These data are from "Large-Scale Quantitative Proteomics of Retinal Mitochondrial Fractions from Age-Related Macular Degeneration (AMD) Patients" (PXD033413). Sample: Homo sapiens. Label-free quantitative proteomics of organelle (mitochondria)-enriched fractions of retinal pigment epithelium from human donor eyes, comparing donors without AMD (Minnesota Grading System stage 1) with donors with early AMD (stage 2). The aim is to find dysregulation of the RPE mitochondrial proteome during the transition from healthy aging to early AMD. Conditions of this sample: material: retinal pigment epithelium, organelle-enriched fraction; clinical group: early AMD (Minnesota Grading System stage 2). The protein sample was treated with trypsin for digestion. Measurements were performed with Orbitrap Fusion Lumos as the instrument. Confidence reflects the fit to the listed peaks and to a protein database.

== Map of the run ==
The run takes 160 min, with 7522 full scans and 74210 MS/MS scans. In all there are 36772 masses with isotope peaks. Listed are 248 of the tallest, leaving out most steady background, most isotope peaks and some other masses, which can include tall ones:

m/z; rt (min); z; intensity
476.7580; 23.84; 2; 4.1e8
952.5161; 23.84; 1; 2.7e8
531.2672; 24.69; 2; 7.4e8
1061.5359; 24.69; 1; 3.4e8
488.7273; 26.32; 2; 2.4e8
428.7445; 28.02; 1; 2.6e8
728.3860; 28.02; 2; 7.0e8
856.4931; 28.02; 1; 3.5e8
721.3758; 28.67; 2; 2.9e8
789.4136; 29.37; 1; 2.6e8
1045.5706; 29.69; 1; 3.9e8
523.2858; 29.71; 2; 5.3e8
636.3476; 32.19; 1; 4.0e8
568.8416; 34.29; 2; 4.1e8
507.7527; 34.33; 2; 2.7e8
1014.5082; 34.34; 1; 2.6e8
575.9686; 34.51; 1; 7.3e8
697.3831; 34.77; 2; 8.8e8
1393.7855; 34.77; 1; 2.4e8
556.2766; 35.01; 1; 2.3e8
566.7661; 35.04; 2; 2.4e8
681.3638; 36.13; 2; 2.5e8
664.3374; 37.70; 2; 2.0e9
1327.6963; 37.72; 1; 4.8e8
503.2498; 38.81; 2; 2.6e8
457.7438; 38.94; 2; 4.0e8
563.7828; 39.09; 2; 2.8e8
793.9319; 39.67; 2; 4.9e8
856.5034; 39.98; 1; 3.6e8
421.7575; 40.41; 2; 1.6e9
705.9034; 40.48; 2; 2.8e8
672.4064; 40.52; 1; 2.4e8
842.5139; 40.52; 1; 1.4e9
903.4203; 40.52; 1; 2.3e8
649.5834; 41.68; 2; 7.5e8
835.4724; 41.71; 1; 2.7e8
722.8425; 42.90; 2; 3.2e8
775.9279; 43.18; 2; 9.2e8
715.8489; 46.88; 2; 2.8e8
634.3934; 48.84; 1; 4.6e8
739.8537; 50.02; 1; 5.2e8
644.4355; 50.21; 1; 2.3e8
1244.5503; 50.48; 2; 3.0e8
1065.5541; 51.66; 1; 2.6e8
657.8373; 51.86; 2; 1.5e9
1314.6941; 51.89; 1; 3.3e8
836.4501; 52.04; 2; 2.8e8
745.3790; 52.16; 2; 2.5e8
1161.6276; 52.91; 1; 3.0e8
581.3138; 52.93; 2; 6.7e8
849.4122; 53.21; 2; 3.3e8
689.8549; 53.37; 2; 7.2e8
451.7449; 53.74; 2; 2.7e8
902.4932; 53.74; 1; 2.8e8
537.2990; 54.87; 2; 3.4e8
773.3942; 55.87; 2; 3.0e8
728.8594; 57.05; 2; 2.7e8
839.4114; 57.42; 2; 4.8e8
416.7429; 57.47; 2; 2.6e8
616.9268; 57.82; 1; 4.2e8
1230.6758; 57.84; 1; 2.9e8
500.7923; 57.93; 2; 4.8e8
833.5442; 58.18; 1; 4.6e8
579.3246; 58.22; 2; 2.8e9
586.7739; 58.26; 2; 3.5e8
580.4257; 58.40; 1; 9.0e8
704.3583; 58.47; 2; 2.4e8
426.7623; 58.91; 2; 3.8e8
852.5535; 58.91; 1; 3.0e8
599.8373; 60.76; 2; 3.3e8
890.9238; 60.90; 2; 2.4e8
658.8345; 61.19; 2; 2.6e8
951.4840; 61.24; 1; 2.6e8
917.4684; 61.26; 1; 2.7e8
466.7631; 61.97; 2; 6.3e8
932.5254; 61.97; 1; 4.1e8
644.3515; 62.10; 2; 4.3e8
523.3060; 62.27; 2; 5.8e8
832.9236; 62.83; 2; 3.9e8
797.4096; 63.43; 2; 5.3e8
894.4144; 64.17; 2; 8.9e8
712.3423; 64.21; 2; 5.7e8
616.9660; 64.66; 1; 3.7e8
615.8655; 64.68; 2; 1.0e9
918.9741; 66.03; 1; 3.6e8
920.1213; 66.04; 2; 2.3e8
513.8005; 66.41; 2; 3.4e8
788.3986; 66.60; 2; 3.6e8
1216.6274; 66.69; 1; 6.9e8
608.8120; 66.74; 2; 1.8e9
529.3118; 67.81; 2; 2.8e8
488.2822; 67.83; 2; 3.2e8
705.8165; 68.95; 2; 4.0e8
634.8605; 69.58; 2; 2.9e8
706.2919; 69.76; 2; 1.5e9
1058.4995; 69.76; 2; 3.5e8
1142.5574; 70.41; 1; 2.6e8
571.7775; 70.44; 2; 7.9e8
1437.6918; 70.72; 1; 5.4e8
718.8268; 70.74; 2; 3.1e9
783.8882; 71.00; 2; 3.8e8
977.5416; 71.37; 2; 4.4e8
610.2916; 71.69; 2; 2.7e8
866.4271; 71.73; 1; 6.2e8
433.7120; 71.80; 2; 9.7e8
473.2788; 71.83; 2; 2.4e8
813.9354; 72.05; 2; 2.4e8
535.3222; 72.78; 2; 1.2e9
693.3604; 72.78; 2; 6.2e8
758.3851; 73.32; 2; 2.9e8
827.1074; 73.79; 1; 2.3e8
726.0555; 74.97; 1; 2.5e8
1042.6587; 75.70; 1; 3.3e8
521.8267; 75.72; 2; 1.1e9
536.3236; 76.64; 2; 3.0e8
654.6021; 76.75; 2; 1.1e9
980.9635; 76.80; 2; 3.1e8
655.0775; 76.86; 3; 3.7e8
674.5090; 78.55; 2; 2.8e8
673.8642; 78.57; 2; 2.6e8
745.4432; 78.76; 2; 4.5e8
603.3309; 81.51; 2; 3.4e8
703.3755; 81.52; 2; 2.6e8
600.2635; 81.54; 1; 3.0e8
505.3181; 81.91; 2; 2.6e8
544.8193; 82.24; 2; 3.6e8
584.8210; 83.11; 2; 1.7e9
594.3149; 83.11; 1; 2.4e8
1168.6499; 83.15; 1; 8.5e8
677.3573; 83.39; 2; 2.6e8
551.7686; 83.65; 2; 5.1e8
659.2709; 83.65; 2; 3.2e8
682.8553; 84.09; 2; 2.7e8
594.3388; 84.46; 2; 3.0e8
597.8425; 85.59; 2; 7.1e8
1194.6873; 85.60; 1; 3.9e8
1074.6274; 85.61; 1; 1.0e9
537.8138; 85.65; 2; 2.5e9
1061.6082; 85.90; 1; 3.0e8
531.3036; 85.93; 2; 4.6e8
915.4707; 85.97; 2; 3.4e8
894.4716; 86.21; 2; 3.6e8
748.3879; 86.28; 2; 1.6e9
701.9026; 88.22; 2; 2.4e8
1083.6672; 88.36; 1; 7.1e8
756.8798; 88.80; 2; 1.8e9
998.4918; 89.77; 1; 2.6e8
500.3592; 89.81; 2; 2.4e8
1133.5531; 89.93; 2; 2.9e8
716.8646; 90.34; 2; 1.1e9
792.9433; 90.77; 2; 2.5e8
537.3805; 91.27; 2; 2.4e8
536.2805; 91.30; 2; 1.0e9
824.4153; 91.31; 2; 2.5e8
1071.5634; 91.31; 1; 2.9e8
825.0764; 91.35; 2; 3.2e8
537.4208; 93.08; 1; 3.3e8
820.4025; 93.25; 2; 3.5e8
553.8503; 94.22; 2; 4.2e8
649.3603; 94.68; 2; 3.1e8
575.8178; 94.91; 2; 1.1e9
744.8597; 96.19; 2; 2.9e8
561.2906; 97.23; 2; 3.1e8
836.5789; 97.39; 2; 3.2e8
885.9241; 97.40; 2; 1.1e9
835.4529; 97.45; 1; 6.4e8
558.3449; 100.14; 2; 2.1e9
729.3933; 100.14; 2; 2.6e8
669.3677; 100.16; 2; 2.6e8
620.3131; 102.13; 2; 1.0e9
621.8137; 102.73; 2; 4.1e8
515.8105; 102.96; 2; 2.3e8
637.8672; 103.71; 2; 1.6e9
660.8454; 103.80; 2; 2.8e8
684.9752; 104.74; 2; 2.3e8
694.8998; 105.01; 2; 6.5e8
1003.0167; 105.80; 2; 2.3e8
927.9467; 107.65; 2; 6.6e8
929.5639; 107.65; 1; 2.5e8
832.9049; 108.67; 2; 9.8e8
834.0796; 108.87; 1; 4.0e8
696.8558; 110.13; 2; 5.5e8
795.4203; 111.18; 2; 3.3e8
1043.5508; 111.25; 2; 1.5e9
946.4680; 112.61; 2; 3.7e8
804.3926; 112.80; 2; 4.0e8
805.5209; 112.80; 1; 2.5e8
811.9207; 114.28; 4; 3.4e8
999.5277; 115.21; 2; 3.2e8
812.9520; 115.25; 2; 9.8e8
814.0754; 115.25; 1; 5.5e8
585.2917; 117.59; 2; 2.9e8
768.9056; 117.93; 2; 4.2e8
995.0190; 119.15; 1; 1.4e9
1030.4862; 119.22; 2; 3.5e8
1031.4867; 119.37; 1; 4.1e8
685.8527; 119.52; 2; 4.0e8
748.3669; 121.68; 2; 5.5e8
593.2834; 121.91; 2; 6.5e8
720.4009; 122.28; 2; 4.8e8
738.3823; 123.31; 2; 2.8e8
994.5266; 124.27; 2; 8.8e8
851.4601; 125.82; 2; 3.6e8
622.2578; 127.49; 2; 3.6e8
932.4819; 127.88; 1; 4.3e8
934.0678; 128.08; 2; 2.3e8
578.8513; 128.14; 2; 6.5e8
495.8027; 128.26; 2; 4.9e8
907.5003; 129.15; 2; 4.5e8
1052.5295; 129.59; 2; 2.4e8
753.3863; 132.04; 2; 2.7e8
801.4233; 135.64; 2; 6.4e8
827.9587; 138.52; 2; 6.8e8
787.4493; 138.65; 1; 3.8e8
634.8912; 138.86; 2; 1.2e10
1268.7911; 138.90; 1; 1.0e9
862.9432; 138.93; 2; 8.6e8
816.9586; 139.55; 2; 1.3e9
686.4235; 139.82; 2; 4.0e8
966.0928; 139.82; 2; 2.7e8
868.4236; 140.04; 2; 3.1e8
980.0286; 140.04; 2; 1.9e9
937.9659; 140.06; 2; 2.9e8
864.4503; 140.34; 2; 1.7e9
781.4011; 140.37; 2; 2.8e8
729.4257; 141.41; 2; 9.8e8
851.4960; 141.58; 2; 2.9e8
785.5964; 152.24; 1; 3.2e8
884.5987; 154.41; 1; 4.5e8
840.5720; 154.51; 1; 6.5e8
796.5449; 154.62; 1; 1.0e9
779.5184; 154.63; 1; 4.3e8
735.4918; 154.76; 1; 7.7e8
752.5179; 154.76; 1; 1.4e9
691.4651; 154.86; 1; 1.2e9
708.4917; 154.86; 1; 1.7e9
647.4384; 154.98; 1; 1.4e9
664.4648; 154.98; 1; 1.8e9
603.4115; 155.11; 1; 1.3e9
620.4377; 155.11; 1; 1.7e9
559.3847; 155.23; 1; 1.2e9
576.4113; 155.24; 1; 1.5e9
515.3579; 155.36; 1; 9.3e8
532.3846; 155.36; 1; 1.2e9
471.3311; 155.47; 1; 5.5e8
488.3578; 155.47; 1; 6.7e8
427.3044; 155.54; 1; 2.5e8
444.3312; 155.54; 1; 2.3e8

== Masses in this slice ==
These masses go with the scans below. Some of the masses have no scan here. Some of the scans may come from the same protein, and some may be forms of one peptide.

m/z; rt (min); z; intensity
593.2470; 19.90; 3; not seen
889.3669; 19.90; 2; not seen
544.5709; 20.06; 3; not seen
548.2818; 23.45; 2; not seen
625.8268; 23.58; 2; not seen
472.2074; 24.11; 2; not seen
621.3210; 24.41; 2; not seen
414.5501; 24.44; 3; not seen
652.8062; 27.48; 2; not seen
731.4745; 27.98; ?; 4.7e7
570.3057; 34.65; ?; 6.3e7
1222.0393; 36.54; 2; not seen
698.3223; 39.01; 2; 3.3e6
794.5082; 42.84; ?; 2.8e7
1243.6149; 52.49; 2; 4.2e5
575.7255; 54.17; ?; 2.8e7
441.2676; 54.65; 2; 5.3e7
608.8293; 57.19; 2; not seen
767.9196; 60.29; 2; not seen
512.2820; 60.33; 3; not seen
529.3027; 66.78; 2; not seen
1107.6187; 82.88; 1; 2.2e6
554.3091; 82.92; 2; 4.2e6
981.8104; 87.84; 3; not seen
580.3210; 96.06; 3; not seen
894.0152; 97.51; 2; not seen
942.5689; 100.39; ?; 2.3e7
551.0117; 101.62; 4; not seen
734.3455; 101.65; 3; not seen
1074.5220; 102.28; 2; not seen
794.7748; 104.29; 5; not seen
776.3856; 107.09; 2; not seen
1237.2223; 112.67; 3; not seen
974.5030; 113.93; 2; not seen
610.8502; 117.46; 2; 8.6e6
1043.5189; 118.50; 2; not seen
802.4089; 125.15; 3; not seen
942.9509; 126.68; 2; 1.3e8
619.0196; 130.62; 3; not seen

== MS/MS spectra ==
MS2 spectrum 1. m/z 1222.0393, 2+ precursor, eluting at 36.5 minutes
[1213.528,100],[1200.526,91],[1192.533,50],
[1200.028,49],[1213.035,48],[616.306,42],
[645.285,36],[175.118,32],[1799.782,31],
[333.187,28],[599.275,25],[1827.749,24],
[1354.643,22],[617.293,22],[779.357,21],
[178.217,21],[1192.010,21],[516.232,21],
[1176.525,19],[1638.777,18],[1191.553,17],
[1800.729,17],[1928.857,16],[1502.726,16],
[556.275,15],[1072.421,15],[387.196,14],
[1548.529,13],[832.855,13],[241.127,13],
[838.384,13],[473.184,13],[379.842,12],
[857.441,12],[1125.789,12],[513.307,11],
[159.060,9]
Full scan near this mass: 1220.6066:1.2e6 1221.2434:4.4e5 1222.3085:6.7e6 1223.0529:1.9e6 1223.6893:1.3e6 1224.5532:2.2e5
Peptide matches:
- TREEEC[+57.0215]HFYAGGQVYPGEASR (99%)
Source protein: Peroxiredoxin-4 (PRDX4, Q13162)
Annotated peaks: 175.118: y1+ | 241.127: b2-NH3+ | 333.187: y3+ | 387.196: b3+ | 516.232: b4+ | 599.275: y6-NH3+ | 616.306: y6+ | 645.285: b5+ | 779.357: y7+ | 832.855: b14++ | 1072.421: b8-NH3+ | 1191.553: y12+ | 1213.035: parent-H2O++ | 1213.528: parent-NH3++ | 1354.643: y13+ | 1638.777: y15+ | 1799.782: a15+ | 1827.749: b15+

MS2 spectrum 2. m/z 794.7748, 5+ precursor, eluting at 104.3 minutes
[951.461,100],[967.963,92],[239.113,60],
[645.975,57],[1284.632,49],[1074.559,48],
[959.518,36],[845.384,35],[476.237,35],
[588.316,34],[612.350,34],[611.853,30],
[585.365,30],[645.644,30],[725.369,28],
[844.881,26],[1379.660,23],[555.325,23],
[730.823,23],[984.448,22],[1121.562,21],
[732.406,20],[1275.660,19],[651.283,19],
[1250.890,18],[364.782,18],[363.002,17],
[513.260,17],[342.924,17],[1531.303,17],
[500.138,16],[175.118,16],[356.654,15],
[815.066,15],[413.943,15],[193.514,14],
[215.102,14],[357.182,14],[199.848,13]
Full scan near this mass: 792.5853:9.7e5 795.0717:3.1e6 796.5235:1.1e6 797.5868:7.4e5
Peptide matches:
- THSDSKPYGPM[+15.9949]SVGLDFSLPGMEHVYGIPEHADNLR (90%)
Source protein: Neutral alpha-glucosidase AB (GANAB, Q14697)
Annotated peaks: 175.118: y1+ | 239.113: b2+ | 476.237: y8++ | 588.316: y5+ | 645.644: y17+++ | 645.975: y17+++ 13C | 725.369: y6+ | 730.823: b14++ | 844.881: b16++ | 845.384: b16++ 13C | 951.461: y8+ | 967.963: y17++ | 1121.562: y10+ | 1284.632: y11+

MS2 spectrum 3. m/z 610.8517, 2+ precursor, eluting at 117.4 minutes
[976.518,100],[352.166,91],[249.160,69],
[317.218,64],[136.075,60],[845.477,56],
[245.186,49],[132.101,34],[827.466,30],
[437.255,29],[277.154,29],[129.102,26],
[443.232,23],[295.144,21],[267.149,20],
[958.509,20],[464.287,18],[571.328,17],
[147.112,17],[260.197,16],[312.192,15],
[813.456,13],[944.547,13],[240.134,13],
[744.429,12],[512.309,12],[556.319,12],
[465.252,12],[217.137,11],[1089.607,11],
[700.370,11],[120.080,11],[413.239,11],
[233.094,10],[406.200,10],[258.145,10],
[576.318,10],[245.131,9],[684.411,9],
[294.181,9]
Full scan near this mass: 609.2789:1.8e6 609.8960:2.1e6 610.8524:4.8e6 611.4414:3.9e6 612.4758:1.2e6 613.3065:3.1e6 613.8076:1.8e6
Peptide matches:
- YLEKPITMLL (99%)
Source protein: Dihydrolipoyllysine-residue acetyltransferase component of pyruvate dehydrogenase complex, mitochondrial (DLAT, P10515)
Annotated peaks: 132.101: y1+ | 136.075: imm Y | 217.137: internal ML-CO | 233.094: internal TM | 240.134: internal EK-H2O | 245.131: internal ML | 245.186: y2+ | 249.160: a2+ | 258.145: internal EK | 277.154: b2+ | 294.181: internal PIT-H2O | 312.192: internal PIT | 406.200: b3+ | 443.232: internal PITM | 556.319: internal PITML | 744.429: b6+ | 827.466: b7-H2O+ | 845.477: b7+ | 944.547: y8+ | 958.509: b8-H2O+ | 976.518: b8+ | 1089.607: b9+

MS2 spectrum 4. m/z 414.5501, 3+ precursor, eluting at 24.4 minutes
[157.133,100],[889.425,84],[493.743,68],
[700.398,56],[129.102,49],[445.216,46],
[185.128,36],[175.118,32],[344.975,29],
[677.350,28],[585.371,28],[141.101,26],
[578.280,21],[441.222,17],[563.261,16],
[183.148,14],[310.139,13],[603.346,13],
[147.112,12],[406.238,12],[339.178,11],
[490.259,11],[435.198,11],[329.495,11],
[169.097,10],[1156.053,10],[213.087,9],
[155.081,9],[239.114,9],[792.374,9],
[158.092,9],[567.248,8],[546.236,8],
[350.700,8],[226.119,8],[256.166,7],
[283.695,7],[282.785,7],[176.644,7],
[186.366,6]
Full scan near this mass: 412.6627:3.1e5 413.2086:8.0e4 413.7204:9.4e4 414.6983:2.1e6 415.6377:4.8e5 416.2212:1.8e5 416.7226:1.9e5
Peptide matches:
- ALAPPDVHHER (99%)
Source protein: Zinc transporter 7 (SLC30A7, Q8NEW0)
Annotated peaks: 141.101: internal AP-CO | 157.133: a2+ | 158.092: y1-NH3+ | 169.097: internal AP | 175.118: y1+ | 185.128: b2+ | 213.087: internal PD | 256.166: b3+ | 310.139: internal PPD | 329.495: y8+++ | 339.178: y5++ | 441.222: y3+ | 445.216: y7++ | 493.743: y8++ | 578.280: y4+ | 677.350: y5+ | 792.374: y6+ | 889.425: y7+

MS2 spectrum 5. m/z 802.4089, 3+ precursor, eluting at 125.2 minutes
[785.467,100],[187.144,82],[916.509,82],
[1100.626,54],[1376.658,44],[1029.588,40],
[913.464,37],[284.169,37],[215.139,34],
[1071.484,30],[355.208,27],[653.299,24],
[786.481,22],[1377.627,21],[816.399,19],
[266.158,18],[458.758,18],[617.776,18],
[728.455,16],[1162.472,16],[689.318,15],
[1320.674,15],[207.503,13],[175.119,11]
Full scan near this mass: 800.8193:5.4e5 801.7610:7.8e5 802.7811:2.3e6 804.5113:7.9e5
Peptide matches:
- TLDDTKPEGNYAAIMGFILAHK (90%)
Source protein: Amine oxidase [flavin-containing] B (MAOB, P27338)
Annotated peaks: 187.144: a2+ | 215.139: b2+ | 266.158: y2-H2O+ | 284.169: y2+ | 355.208: y3+ | 458.758: y8++ | 617.776: b11++ | 653.299: b12++ | 728.455: y6+ | 785.467: y7+ | 916.509: y8+ | 1029.588: y9+ | 1071.484: b10+ | 1100.626: y10+ | 1376.658: b13+

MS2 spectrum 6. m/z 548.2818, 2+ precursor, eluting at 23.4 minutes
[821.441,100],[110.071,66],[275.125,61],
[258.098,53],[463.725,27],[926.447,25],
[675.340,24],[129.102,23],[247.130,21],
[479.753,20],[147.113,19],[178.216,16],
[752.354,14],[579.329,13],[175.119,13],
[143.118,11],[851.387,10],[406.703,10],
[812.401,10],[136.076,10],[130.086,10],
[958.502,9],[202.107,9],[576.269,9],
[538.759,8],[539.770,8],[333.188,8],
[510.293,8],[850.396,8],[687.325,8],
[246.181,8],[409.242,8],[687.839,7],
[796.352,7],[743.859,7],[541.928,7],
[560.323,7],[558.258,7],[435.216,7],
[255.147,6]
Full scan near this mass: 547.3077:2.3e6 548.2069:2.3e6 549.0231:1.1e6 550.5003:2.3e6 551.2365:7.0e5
Peptide matches:
- HHPDVTYVK (99%)
Source protein: Anion exchange protein 2 (SLC4A2, P04920)
Annotated peaks: 110.071: imm H | 129.102: y1-H2O+ | 130.086: y1-NH3+ | 136.076: imm Y | 147.113: y1+ | 246.181: y2+ | 247.130: a2+ | 275.125: b2+ | 409.242: y3+ | 479.753: y8++ | 510.293: y4+ | 539.770: parent-NH3++ | 576.269: internal PDVTY | 687.325: b6+ | 821.441: y7+ | 958.502: y8+

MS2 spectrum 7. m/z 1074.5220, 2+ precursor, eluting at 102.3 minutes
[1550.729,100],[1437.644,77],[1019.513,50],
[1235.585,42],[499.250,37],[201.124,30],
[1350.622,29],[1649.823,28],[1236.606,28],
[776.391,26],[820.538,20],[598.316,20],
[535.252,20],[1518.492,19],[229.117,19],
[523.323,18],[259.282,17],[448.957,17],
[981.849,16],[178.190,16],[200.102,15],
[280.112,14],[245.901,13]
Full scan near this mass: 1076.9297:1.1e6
Peptide matches:
- DLAQAVLSDSESGVQLSGSER (90%)
Source protein: Rootletin (CROCC, Q5TZA2)
Annotated peaks: 200.102: internal AQ | 201.124: a2+ | 229.117: b2+ | 499.250: b5+ | 535.252: y5+ | 598.316: b6+ | 776.391: y7+ | 1019.513: y10+ | 1235.585: y12+ | 1350.622: y13+ | 1437.644: y14+ | 1550.729: y15+

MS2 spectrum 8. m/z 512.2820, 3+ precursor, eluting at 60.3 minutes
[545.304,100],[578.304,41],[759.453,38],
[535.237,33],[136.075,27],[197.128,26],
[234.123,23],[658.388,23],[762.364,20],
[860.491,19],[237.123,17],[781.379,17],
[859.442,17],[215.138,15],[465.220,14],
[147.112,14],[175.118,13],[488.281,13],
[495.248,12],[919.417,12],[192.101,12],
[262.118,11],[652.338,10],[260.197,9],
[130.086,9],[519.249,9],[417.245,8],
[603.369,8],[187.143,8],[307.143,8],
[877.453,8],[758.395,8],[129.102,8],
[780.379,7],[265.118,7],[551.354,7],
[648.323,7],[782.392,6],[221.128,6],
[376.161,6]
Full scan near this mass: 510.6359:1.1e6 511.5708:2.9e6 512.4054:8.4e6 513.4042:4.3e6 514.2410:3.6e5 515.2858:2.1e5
Peptide matches:
- NAAHALPTTLGALER (99%)
Source protein: Procollagen galactosyltransferase 1 (COLGALT1, Q8NBJ5)
Annotated peaks: 175.118: y1+ | 187.143: internal TL-CO | 197.128: internal TL-H2O | 215.138: internal TL | 417.245: y3+ | 465.220: b5+ | 488.281: y4+ | 545.304: y5+ | 578.304: b6+ | 658.388: y6+ | 758.395: b8-H2O+ | 859.442: b9-H2O+ | 860.491: y8+ | 877.453: b9+

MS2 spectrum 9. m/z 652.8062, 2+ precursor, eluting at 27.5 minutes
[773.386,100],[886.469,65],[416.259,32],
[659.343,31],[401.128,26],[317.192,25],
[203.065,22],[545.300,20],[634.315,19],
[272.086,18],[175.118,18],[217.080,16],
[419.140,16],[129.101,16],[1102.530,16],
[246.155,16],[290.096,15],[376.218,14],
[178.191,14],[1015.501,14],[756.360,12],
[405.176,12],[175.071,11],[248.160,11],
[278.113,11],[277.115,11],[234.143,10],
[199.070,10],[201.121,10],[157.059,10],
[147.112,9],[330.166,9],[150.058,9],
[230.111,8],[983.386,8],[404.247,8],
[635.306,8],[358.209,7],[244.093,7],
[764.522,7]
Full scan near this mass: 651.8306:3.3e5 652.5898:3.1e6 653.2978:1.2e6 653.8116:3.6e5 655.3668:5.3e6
Peptide matches: no confident match

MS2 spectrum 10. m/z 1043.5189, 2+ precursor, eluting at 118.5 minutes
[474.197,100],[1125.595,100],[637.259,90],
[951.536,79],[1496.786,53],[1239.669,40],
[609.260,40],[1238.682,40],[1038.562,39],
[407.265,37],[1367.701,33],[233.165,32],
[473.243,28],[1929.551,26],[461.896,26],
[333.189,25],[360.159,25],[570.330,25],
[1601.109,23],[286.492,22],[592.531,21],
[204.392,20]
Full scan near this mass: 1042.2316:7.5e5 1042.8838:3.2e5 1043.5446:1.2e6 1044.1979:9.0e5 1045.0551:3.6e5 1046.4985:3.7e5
Peptide matches: unidentified

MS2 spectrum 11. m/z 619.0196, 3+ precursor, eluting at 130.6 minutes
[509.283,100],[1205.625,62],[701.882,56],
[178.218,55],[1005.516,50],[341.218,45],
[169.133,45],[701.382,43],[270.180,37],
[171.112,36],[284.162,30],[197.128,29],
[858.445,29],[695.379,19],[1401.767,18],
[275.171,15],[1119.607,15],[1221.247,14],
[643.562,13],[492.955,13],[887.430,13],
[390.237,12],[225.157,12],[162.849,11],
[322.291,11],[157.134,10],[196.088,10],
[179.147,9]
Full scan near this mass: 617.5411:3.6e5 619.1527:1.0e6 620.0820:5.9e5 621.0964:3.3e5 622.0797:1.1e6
Peptide matches:
- GLVAIPVSIFYSVPHQK (99%)
Source protein: Kynurenine--oxoglutarate transaminase 1 (KYAT1, Q16773)
Annotated peaks: 169.133: internal PV-CO | 171.112: b2+ | 197.128: internal PV | 270.180: b3+ | 275.171: y2+ | 284.162: internal PVS | 341.218: b4+ | 509.283: y4+ | 695.379: y6+ | 701.382: y12++ | 701.882: y12++ 13C | 858.445: y7+ | 1005.516: y8+ | 1205.625: y10+ | 1401.767: y12+

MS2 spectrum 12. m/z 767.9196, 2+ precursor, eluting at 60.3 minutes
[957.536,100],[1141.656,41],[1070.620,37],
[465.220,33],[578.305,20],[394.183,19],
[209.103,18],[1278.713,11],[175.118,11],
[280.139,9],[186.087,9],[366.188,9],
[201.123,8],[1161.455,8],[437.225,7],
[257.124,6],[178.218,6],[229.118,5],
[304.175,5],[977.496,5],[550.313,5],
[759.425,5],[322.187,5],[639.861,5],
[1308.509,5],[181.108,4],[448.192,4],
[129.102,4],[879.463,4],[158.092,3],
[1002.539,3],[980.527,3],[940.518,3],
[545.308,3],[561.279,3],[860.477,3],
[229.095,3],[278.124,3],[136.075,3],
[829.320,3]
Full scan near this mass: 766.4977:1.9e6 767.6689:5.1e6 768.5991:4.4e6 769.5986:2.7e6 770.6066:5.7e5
Same neutral mass as scan 8, at another charge and at about the same time. The peaks in common include scan 8's b5+, b6+, y1+, y5+ and y8+.
Peptide matches:
- NAAHALPTTLGALER (99%)
Source protein: Procollagen galactosyltransferase 1 (COLGALT1, Q8NBJ5)
Annotated peaks: 158.092: a2+ | 175.118: y1+ | 181.108: internal AH-CO | 186.087: b2+ | 209.103: internal AH | 257.124: b3+ | 280.139: internal AAH | 322.187: internal HAL | 366.188: a4+ | 394.183: b4+ | 437.225: a5+ | 448.192: b5-NH3+ | 465.220: b5+ | 545.308: y5+ | 550.313: a6+ | 561.279: b6-NH3+ | 578.305: b6+ | 639.861: y12++ | 860.477: y8+ | 957.536: y9+ | 1070.620: y10+ | 1141.656: y11+ | 1278.713: y12+

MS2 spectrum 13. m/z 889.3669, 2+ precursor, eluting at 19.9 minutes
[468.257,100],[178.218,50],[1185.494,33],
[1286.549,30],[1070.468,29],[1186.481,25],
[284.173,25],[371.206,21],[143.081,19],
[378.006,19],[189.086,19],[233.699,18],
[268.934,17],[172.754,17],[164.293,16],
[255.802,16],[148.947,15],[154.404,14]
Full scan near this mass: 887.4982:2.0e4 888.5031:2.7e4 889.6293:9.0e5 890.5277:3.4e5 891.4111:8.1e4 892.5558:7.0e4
Peptide matches:
- STSSETDC[+57.0215]NDNVPSHK (90%)
Source protein: GRB2-associated-binding protein 1 (GAB1, Q13480)
Annotated peaks: 189.086: b2+ | 284.173: y2+ | 371.206: y3+ | 468.257: y4+ | 1070.468: y9+ | 1185.494: y10+ | 1286.549: y11+

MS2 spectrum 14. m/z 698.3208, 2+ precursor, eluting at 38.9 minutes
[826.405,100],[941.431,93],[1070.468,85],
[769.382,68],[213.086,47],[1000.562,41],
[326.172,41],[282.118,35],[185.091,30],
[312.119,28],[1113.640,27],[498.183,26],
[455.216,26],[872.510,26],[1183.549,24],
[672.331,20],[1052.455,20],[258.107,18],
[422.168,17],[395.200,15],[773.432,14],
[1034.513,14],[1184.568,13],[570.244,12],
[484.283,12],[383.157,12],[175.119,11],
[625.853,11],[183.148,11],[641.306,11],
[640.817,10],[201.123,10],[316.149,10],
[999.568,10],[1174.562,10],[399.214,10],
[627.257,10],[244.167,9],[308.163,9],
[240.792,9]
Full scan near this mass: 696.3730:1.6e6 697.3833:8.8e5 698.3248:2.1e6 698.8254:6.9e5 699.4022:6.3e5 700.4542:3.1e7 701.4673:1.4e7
Peptide matches:
- DPLEDGPPEEAAR (99%)
Source protein: Transmembrane and coiled-coil domains protein 2 (TMCC2, O75069)
Annotated peaks: 175.119: y1+ | 185.091: a2+ | 213.086: b2+ | 308.163: b3-H2O+ | 326.172: b3+ | 455.216: b4+ | 570.244: b5+ | 627.257: b6+ | 640.817: y12++ | 672.331: y6+ | 769.382: y7+ | 826.405: y8+ | 941.431: y9+ | 1052.455: y10-H2O+ | 1070.468: y10+ | 1183.549: y11+

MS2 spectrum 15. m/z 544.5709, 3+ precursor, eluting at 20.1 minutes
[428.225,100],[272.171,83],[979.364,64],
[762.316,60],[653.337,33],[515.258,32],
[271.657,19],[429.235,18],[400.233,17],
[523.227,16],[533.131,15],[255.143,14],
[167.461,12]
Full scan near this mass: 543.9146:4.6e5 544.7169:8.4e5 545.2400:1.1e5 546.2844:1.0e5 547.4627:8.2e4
Peptide matches:
- RAEAPQGC[+57.0215]SC[+57.0215]ENPR (90%)
Source protein: Kelch domain-containing protein 7A (KLHDC7A, Q5VTJ3)
Annotated peaks: 255.143: y2-NH3+ | 272.171: y2+ | 400.233: a4+ | 428.225: b4+ | 515.258: y4+ | 653.337: b6+ | 762.316: y6+ | 979.364: y8+

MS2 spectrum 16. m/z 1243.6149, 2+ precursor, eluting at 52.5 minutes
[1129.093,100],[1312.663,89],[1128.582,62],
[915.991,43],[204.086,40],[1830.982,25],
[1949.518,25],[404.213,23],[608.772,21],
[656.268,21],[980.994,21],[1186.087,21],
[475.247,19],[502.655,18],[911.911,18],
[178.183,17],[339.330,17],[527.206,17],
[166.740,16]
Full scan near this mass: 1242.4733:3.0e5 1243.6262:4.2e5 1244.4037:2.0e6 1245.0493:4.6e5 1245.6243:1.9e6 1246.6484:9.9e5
Peptide matches:
- DDPQAEPQAPGRPTAPGLAAAAAADK (60%)
Source protein: Protein FAM8A1 (FAM8A1, Q9UBU6), if the peptide is right
Annotated peaks: 404.213: y4+ | 475.247: y5+ | 527.206: b5+ | 915.991: y20++ | 1128.582: y24++ | 1129.093: y24++ 13C | 1186.087: y25++ | 1830.982: y20+

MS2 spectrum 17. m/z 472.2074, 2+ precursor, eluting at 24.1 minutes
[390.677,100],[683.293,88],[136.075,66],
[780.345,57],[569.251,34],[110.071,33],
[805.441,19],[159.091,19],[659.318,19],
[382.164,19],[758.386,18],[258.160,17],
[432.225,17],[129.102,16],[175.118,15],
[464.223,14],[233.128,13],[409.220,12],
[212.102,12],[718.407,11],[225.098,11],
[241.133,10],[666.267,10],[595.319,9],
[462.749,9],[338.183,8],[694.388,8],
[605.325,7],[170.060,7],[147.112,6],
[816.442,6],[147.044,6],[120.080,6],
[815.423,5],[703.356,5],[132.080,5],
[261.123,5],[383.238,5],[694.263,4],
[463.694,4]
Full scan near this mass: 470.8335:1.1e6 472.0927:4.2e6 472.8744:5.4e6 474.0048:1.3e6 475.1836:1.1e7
Peptide matches:
- YPNC[+57.0215]AYR (99%)
Source protein: Ribonuclease pancreatic (RNASE1, P07998)
Annotated peaks: 136.075: imm Y | 175.118: y1+ | 212.102: internal PN | 233.128: a2+ | 261.123: b2+ | 338.183: y2+ | 382.164: y6-NH3++ | 390.677: y6++ | 409.220: y3+ | 463.694: parent-NH3++ | 569.251: y4+ | 666.267: y5-NH3+ | 683.293: y5+ | 780.345: y6+

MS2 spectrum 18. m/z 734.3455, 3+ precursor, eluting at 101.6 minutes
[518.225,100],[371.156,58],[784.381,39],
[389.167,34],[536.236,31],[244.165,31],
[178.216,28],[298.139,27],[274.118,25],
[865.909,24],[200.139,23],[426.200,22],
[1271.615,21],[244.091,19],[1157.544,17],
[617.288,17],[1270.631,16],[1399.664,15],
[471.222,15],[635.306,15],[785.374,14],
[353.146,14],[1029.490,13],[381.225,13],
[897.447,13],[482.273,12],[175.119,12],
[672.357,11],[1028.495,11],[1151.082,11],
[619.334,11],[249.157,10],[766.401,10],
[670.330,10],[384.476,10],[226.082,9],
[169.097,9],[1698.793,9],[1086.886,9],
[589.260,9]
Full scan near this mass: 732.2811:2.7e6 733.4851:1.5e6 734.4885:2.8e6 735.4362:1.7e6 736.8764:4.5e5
Peptide matches:
- GGENIYPAELEDFFHTHPK (99%)
Source protein: Medium-chain acyl-CoA ligase ACSF2, mitochondrial (ACSF2, Q96CM8)
Annotated peaks: 226.082: b3-H2O+ | 244.091: b3+ | 244.165: y2+ | 298.139: internal PAE | 381.225: y3+ | 471.222: b5+ | 482.273: y4+ | 619.334: y5+ | 766.401: y6+ | 784.381: y13++ | 865.909: y14++ | 1028.495: y8+ | 1029.490: y8+ 13C | 1157.544: y9+ | 1270.631: y10+ | 1399.664: y11+

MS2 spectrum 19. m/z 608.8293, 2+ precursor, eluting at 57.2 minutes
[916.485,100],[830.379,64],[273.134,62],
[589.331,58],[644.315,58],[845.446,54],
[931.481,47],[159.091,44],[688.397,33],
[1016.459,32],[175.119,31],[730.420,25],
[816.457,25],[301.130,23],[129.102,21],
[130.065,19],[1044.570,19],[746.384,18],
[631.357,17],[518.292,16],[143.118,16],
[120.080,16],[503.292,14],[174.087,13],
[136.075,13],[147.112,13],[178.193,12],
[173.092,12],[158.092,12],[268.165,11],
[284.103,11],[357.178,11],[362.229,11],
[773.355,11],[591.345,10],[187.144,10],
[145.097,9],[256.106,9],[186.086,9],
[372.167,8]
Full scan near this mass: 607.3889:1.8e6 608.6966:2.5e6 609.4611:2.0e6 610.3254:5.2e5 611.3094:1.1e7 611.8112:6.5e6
Peptide matches:
- ATLDQVATLER (99%)
Source protein: Rootletin (CROCC, Q5TZA2)
Annotated peaks: 145.097: a2+ | 158.092: y1-NH3+ | 173.092: b2+ | 175.119: y1+ | 268.165: b3-H2O+ | 357.178: internal LDQ | 518.292: y4+ | 589.331: y5+ | 688.397: y6+ | 816.457: y7+ | 931.481: y8+ | 1044.570: y9+

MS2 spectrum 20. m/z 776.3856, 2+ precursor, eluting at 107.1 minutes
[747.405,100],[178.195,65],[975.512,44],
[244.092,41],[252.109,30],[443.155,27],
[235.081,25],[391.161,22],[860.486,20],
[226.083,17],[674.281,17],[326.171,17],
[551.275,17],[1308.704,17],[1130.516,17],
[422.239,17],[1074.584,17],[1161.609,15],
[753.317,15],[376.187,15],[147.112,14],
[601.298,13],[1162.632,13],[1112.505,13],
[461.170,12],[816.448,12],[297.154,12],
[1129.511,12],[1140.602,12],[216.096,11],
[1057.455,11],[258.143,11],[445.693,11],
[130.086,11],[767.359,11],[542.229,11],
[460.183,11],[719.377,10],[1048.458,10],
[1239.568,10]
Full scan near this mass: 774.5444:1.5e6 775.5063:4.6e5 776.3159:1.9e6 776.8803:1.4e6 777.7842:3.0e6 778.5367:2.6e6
Peptide matches:
- QDFSVDIPVEFQK (99%)
Source protein: Secretory carrier-associated membrane protein 1 (SCAMP1, O15126)
Annotated peaks: 130.086: y1-NH3+ | 147.112: y1+ | 216.096: a2+ | 226.083: b2-H2O+ | 244.092: b2+ | 258.143: y2-NH3+ | 326.171: internal DIP | 376.187: internal VEF | 391.161: b3+ | 422.239: y3+ | 460.183: b4-H2O+ | 461.170: b4-NH3+ | 551.275: y4+ | 601.298: internal PVEFQ | 674.281: b6-H2O+ | 747.405: y6+ | 860.486: y7+ | 975.512: y8+ | 1074.584: y9+ | 1112.505: b10-H2O+ | 1130.516: b10+ | 1161.609: y10+ | 1308.704: y11+

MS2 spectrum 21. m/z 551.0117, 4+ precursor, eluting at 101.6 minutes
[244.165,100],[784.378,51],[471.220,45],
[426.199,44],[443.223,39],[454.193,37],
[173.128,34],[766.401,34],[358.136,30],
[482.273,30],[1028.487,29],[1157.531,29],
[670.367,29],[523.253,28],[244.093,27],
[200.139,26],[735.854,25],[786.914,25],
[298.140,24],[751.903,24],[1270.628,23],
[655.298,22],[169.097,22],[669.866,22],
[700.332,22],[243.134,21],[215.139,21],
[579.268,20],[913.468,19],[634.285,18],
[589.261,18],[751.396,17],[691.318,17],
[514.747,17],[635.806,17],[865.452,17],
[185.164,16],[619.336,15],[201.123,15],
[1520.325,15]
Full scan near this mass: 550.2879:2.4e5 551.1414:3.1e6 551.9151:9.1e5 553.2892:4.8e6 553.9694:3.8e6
The same neutral mass as scan 18, in a different charge state and at about the same time. Shared peaks include that scan's y2+, y4+, y5+, y6+, y8+, y9+, y10+ and y13++.
Peptide matches:
- GGENIYPAELEDFFHTHPK (99%)
Source protein: Medium-chain acyl-CoA ligase ACSF2, mitochondrial (ACSF2, Q96CM8)
Annotated peaks: 169.097: internal PA | 215.139: internal EL-CO | 243.134: internal EL | 244.093: b3+ | 244.165: y2+ | 298.140: internal PAE | 358.136: b4+ | 443.223: a5+ | 454.193: b5-NH3+ | 471.220: b5+ | 482.273: y4+ | 514.747: y8++ | 523.253: y13+++ | 579.268: y9++ | 619.336: y5+ | 634.285: b6+ | 635.806: y10++ | 655.298: internal PAELED | 691.318: y11-H2O++ | 700.332: y11++ | 735.854: y12++ | 766.401: y6+ | 784.378: y13++ | 913.468: y7+ | 1028.487: y8+ | 1157.531: y9+ | 1270.628: y10+

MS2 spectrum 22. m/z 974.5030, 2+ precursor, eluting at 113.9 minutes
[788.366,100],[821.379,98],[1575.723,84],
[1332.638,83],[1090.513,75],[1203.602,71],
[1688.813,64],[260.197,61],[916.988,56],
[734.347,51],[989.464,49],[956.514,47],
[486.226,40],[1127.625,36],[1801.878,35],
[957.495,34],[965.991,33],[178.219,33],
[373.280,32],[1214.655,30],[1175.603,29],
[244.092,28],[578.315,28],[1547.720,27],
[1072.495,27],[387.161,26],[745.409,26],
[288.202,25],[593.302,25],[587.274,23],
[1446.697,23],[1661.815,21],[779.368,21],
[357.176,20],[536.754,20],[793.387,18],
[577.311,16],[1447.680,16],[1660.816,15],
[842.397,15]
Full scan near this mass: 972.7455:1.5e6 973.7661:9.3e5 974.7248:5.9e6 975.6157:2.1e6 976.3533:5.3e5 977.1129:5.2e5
Peptide matches:
- DRDVTFSPATIENELIK (99%)
Source protein: Mesencephalic astrocyte-derived neurotrophic factor (MANF, P55145)
Annotated peaks: 244.092: internal EN | 260.197: y2+ | 357.176: internal IEN | 373.280: y3+ | 387.161: b3+ | 486.226: b4+ | 536.754: b10-H2O++ | 587.274: b5+ | 593.302: b11-H2O++ | 734.347: b6+ | 745.409: y6+ | 779.368: b14-H2O++ | 788.366: b14++ | 793.387: a7+ | 821.379: b7+ | 916.988: y16++ | 965.991: parent-NH3++ | 989.464: b9+ | 1072.495: b10-H2O+ | 1090.513: b10+ | 1127.625: y10+ | 1175.603: a11+ | 1203.602: b11+ | 1214.655: y11+ | 1332.638: b12+ | 1446.697: b13+ | 1547.720: a14+ | 1575.723: b14+ | 1660.816: a15+ | 1661.815: a15+ 13C | 1688.813: b15+ | 1801.878: b16+

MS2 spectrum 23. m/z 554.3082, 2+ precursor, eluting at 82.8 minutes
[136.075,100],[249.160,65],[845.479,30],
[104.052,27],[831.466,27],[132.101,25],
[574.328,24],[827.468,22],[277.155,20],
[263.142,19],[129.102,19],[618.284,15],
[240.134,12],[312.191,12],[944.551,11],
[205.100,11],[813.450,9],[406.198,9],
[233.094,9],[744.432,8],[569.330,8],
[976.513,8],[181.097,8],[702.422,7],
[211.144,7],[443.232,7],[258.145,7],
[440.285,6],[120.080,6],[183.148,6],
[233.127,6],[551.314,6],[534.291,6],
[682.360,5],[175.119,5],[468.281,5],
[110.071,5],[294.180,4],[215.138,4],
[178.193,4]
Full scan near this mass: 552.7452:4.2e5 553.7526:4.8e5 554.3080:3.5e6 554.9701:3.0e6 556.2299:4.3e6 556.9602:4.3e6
Relative to scan 3, this peptide measures about 113.09 Da lighter. Recurring here: that scan's b2+, b3+, b6+, b7+, b8+ and y1+. Shifted by that mass: scan 3's y8+ to 831.466 (y7+ here).
Peptide matches:
- YLEKPITML (99%)
Source protein: Dihydrolipoyllysine-residue acetyltransferase component of pyruvate dehydrogenase complex, mitochondrial (DLAT, P10515)
Annotated peaks: 104.052: imm M | 132.101: y1+ | 136.075: imm Y | 183.148: internal PI-CO | 205.100: internal TM-CO | 211.144: internal PI | 215.138: internal IT | 233.094: internal TM | 240.134: internal EK-H2O | 249.160: a2+ | 258.145: internal EK | 263.142: y2+ | 277.155: b2+ | 294.180: internal PIT-H2O | 312.191: internal PIT | 406.198: b3+ | 440.285: internal KPIT | 443.232: internal PITM | 468.281: internal LEKP | 534.291: b4+ | 574.328: y5+ | 702.422: y6+ | 744.432: b6+ | 813.450: y7-H2O+ | 827.468: b7-H2O+ | 831.466: y7+ | 845.479: b7+ | 944.551: y8+ | 976.513: b8+

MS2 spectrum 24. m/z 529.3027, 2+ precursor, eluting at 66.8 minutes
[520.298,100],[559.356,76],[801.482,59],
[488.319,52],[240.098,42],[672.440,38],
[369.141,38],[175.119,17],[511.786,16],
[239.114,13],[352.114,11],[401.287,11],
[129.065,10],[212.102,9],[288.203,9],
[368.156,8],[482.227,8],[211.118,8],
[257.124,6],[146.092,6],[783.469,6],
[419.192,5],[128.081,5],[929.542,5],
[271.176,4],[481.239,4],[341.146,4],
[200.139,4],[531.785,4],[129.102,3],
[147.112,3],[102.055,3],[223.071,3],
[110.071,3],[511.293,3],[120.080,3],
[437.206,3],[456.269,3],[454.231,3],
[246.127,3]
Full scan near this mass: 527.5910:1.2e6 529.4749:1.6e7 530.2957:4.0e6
Peptide matches:
- QQELASLLR (99%)
Source protein: Pre-B-cell leukemia transcription factor-interacting protein 1 (PBXIP1, Q96AQ6)
Annotated peaks: 102.055: imm E | 175.119: y1+ | 239.114: b2-H2O+ | 240.098: b2-NH3+ | 257.124: b2+ | 271.176: y2-NH3+ | 288.203: y2+ | 368.156: b3-H2O+ | 369.141: b3-NH3+ | 401.287: y3+ | 456.269: y8-H2O++ | 481.239: b4-H2O+ | 482.227: b4-NH3+ | 488.319: y4+ | 520.298: parent-H2O++ | 559.356: y5+ | 672.440: y6+ | 783.469: y7-H2O+ | 801.482: y7+ | 929.542: y8+

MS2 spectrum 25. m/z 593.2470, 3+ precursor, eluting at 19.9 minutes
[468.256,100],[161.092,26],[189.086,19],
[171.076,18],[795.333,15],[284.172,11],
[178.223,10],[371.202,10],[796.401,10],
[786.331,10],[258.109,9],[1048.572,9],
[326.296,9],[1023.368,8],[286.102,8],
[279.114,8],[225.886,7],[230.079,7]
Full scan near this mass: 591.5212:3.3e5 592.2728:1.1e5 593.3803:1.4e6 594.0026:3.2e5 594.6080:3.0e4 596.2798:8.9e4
The same neutral mass as scan 13, at another charge and at about the same time. The peaks in common include scan 13's b2+, y2+, y3+ and y4+.
Peptide matches:
- STSSETDC[+57.0215]NDNVPSHK (90%)
Source protein: GRB2-associated-binding protein 1 (GAB1, Q13480)
Annotated peaks: 161.092: a2+ | 171.076: b2-H2O+ | 189.086: b2+ | 230.079: internal ND | 258.109: b3-H2O+ | 284.172: y2+ | 371.202: y3+ | 468.256: y4+ | 786.331: y14-H2O++ | 795.333: y14++ | 796.401: y7+

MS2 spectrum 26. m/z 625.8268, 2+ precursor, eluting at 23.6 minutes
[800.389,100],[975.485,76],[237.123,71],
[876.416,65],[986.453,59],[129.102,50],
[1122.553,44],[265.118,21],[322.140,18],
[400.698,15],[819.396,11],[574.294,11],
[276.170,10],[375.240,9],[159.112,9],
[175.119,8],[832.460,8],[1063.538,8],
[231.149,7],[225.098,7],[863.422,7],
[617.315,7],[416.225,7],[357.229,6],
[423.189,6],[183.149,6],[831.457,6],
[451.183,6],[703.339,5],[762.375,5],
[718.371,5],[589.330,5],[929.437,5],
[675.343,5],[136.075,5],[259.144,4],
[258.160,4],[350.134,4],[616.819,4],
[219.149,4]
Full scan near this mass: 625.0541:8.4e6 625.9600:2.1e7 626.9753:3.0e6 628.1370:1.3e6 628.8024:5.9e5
Peptide matches:
- KFVGGSGQVSER (99%)
Source protein: Amine oxidase [flavin-containing] B (MAOB, P27338) (or a close relative)
Annotated peaks: 175.119: y1+ | 258.160: b2-H2O+ | 259.144: b2-NH3+ | 276.170: b2+ | 357.229: b3-H2O+ | 375.240: b3+ | 616.819: parent-H2O++ | 617.315: parent-NH3++ | 675.343: y6+ | 762.375: y7+ | 819.396: y8+ | 876.416: y9+ | 975.485: y10+ | 1122.553: y11+
Further peaks fit a co-eluting peptide: TYGEPESAGPSR [z=2] - 265.118: b2+ | 322.140: b3+ | 416.225: y4+ | 451.183: b4+ | 574.294: y6+ | 703.339: y7+ | 800.389: y8+ | 929.437: y9+ | 986.453: y10+

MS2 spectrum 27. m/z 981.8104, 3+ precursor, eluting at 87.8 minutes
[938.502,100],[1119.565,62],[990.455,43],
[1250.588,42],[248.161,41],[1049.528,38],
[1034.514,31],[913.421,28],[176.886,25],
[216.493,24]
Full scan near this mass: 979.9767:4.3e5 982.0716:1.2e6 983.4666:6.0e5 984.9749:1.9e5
Peptide matches:
- KLSENTDFLAPGVSSFTDSNQQESITK (60%)
Source protein: SPARC-like protein 1 (SPARCL1, Q14515), if the peptide is right
Annotated peaks: 248.161: y2+ | 990.455: b19-NH3++ | 1034.514: y9+ | 1119.565: b10+ | 1250.588: y11+

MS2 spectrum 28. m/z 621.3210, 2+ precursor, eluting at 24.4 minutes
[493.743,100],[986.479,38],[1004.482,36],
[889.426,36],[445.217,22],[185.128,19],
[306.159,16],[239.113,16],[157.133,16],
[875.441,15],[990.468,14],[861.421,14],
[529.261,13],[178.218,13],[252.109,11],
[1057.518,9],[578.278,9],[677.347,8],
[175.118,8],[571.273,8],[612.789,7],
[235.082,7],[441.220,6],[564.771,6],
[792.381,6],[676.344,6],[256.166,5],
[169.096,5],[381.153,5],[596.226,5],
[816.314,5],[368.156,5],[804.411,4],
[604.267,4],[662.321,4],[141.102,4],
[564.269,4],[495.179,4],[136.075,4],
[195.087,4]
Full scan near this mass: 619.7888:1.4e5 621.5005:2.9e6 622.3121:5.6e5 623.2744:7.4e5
Same neutral mass as scan 4, at another charge and at about the same time. Recurring here: that scan's y1+, y3+, y4+, y5+, y6+, y7+, y7++ and y8++.
Peptide matches:
- ALAPPDVHHER (99%)
Source protein: Zinc transporter 7 (SLC30A7, Q8NEW0)
Annotated peaks: 141.102: internal AP-CO | 157.133: a2+ | 169.096: internal AP | 175.118: y1+ | 185.128: b2+ | 256.166: b3+ | 441.220: y3+ | 445.217: y7++ | 493.743: y8++ | 529.261: y9++ | 578.278: y4+ | 677.347: y5+ | 792.381: y6+ | 889.426: y7+ | 986.479: y8+ | 1057.518: y9+

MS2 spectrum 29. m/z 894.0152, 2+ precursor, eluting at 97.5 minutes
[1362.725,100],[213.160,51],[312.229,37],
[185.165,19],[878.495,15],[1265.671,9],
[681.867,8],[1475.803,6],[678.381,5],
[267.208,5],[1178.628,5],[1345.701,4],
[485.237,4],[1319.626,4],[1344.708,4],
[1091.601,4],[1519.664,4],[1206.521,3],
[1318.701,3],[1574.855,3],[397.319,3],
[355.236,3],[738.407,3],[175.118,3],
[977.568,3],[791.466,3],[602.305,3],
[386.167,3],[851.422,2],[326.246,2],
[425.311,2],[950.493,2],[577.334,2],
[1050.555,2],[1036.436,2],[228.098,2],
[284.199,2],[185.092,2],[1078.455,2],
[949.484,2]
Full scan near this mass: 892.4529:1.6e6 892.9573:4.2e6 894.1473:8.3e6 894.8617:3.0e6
Peptide matches:
- VLVIPSSNVSITTSTIR (99%)
Source protein: Protein FAM8A1 (FAM8A1, Q9UBU6)
Annotated peaks: 175.118: y1+ | 185.092: internal PS | 185.165: a2+ | 213.160: b2+ | 312.229: b3+ | 326.246: internal LVI | 386.167: internal PSSN | 397.319: a4+ | 425.311: b4+ | 485.237: internal PSSNV | 577.334: y5+ | 678.381: y6+ | 681.867: y13++ | 738.407: y14++ | 791.466: y7+ | 878.495: y8+ | 977.568: y9+ | 1091.601: y10+ | 1178.628: y11+ | 1265.671: y12+ | 1344.708: y13-H2O+ | 1345.701: y13-NH3+ | 1362.725: y13+ | 1475.803: y14+ | 1574.855: y15+

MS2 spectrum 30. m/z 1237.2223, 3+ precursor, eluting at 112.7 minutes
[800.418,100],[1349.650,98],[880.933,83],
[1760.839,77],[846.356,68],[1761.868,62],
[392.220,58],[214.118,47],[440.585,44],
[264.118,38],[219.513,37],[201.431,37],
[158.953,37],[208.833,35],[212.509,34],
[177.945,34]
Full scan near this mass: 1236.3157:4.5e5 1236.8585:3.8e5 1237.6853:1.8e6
Peptide matches:
- VNSFLTMESENYEGTMDPSQVPEHWPQEGEIK at M+1 (60%)
Source protein: ATP-binding cassette sub-family C member 9 (ABCC9, O60706), if the peptide is right
Annotated peaks: 214.118: b2+ | 800.418: y7+ | 880.933: y15++ | 1349.650: y11+ | 1760.839: y15+

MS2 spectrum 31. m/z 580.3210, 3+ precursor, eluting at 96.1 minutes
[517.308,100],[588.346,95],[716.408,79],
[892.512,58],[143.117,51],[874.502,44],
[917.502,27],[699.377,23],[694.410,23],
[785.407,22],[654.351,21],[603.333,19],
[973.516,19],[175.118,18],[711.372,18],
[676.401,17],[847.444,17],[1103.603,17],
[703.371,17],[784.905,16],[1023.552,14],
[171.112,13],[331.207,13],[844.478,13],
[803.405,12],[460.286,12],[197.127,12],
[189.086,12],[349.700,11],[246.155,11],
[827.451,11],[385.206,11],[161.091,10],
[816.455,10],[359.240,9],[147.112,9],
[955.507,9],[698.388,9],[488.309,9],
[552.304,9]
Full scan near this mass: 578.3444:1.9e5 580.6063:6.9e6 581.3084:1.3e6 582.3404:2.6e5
Peptide matches:
- VPLPSLSPTMQAGTIAR (99%)
Source protein: Dihydrolipoyllysine-residue acetyltransferase component of pyruvate dehydrogenase complex, mitochondrial (DLAT, P10515)
Annotated peaks: 175.118: y1+ | 197.127: b2+ | 246.155: y2+ | 349.700: y7-H2O++ | 359.240: y3+ | 385.206: internal PSLS | 460.286: y4+ | 517.308: y5+ | 588.346: y6+ | 676.401: b7-H2O+ | 694.410: b7+ | 698.388: y7-H2O+ | 699.377: y7-NH3+ | 716.408: y7+ | 847.444: y8+ | 874.502: b9-H2O+ | 892.512: b9+ | 1023.552: b10+
Further peaks fit a co-eluting peptide: GIFNGFSVTLKEDGVR [z=3] - 171.112: b2+ | 331.207: y3+ | 703.371: y6+ | 816.455: y7+ | 917.502: y8+ | 1103.603: y10+

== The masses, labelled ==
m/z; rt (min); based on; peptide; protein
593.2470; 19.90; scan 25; STSSETDC[+57.0215]NDNVPSHK; GAB1
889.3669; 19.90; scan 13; STSSETDC[+57.0215]NDNVPSHK; GAB1
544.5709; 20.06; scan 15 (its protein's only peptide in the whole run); RAEAPQGC[+57.0215]SC[+57.0215]ENPR; KLHDC7A (rests on one peptide)
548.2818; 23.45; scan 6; HHPDVTYVK; SLC4A2
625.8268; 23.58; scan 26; KFVGGSGQVSER; MAOB (or a close relative)
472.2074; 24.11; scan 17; YPNC[+57.0215]AYR; RNASE1
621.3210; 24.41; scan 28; ALAPPDVHHER; SLC30A7
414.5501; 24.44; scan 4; ALAPPDVHHER; SLC30A7
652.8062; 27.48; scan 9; unlabelled; -
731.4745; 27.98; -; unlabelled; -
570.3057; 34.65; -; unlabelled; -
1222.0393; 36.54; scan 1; TREEEC[+57.0215]HFYAGGQVYPGEASR; PRDX4
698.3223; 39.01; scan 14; DPLEDGPPEEAAR; TMCC2
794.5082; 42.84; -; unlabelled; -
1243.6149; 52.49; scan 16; DDPQAEPQAPGRPTAPGLAAAAAADK (uncertain); FAM8A1, if the peptide is right
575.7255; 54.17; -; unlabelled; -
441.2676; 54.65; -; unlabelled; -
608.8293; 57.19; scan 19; ATLDQVATLER; CROCC
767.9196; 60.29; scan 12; NAAHALPTTLGALER; COLGALT1
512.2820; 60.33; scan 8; NAAHALPTTLGALER; COLGALT1
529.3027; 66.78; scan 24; QQELASLLR; PBXIP1
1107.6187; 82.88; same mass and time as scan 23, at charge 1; YLEKPITML; DLAT
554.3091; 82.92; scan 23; YLEKPITML; DLAT
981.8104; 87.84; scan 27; KLSENTDFLAPGVSSFTDSNQQESITK (uncertain); SPARCL1, if the peptide is right
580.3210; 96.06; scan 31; VPLPSLSPTMQAGTIAR; DLAT
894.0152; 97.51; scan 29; VLVIPSSNVSITTSTIR; FAM8A1
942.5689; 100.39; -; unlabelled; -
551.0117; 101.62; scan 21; GGENIYPAELEDFFHTHPK; ACSF2
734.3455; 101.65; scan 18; GGENIYPAELEDFFHTHPK; ACSF2
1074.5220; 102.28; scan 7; DLAQAVLSDSESGVQLSGSER; CROCC
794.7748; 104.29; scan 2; THSDSKPYGPM[+15.9949]SVGLDFSLPGMEHVYGIPEHADNLR; GANAB
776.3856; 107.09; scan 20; QDFSVDIPVEFQK; SCAMP1
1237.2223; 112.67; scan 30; VNSFLTMESENYEGTMDPSQVPEHWPQEGEIK at M+1 (uncertain); ABCC9, if the peptide is right
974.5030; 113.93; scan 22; DRDVTFSPATIENELIK; MANF
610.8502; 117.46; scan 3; YLEKPITMLL; DLAT
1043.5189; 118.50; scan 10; unlabelled; -
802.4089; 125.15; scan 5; TLDDTKPEGNYAAIMGFILAHK; MAOB
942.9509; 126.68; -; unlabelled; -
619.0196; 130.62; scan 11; GLVAIPVSIFYSVPHQK; KYAT1

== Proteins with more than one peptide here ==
- Scans 3, 23 and 31: 3 peptides of Dihydrolipoyllysine-residue acetyltransferase component of pyruvate dehydrogenase complex, mitochondrial (DLAT, P10515). These scans cover residues 94-110 and 638-647 of its 647 residues.
- Scans 5 and 26: 2 peptides of Amine oxidase [flavin-containing] B (MAOB, P27338). These scans cover residues 209-220 and 327-348 of its 520 residues. 1 of the peptides could also come from a close relative.
- Scans 7 and 19: 2 peptides of Rootletin (CROCC, Q5TZA2). These scans cover residues 455-475 and 1597-1607 of its 2017 residues.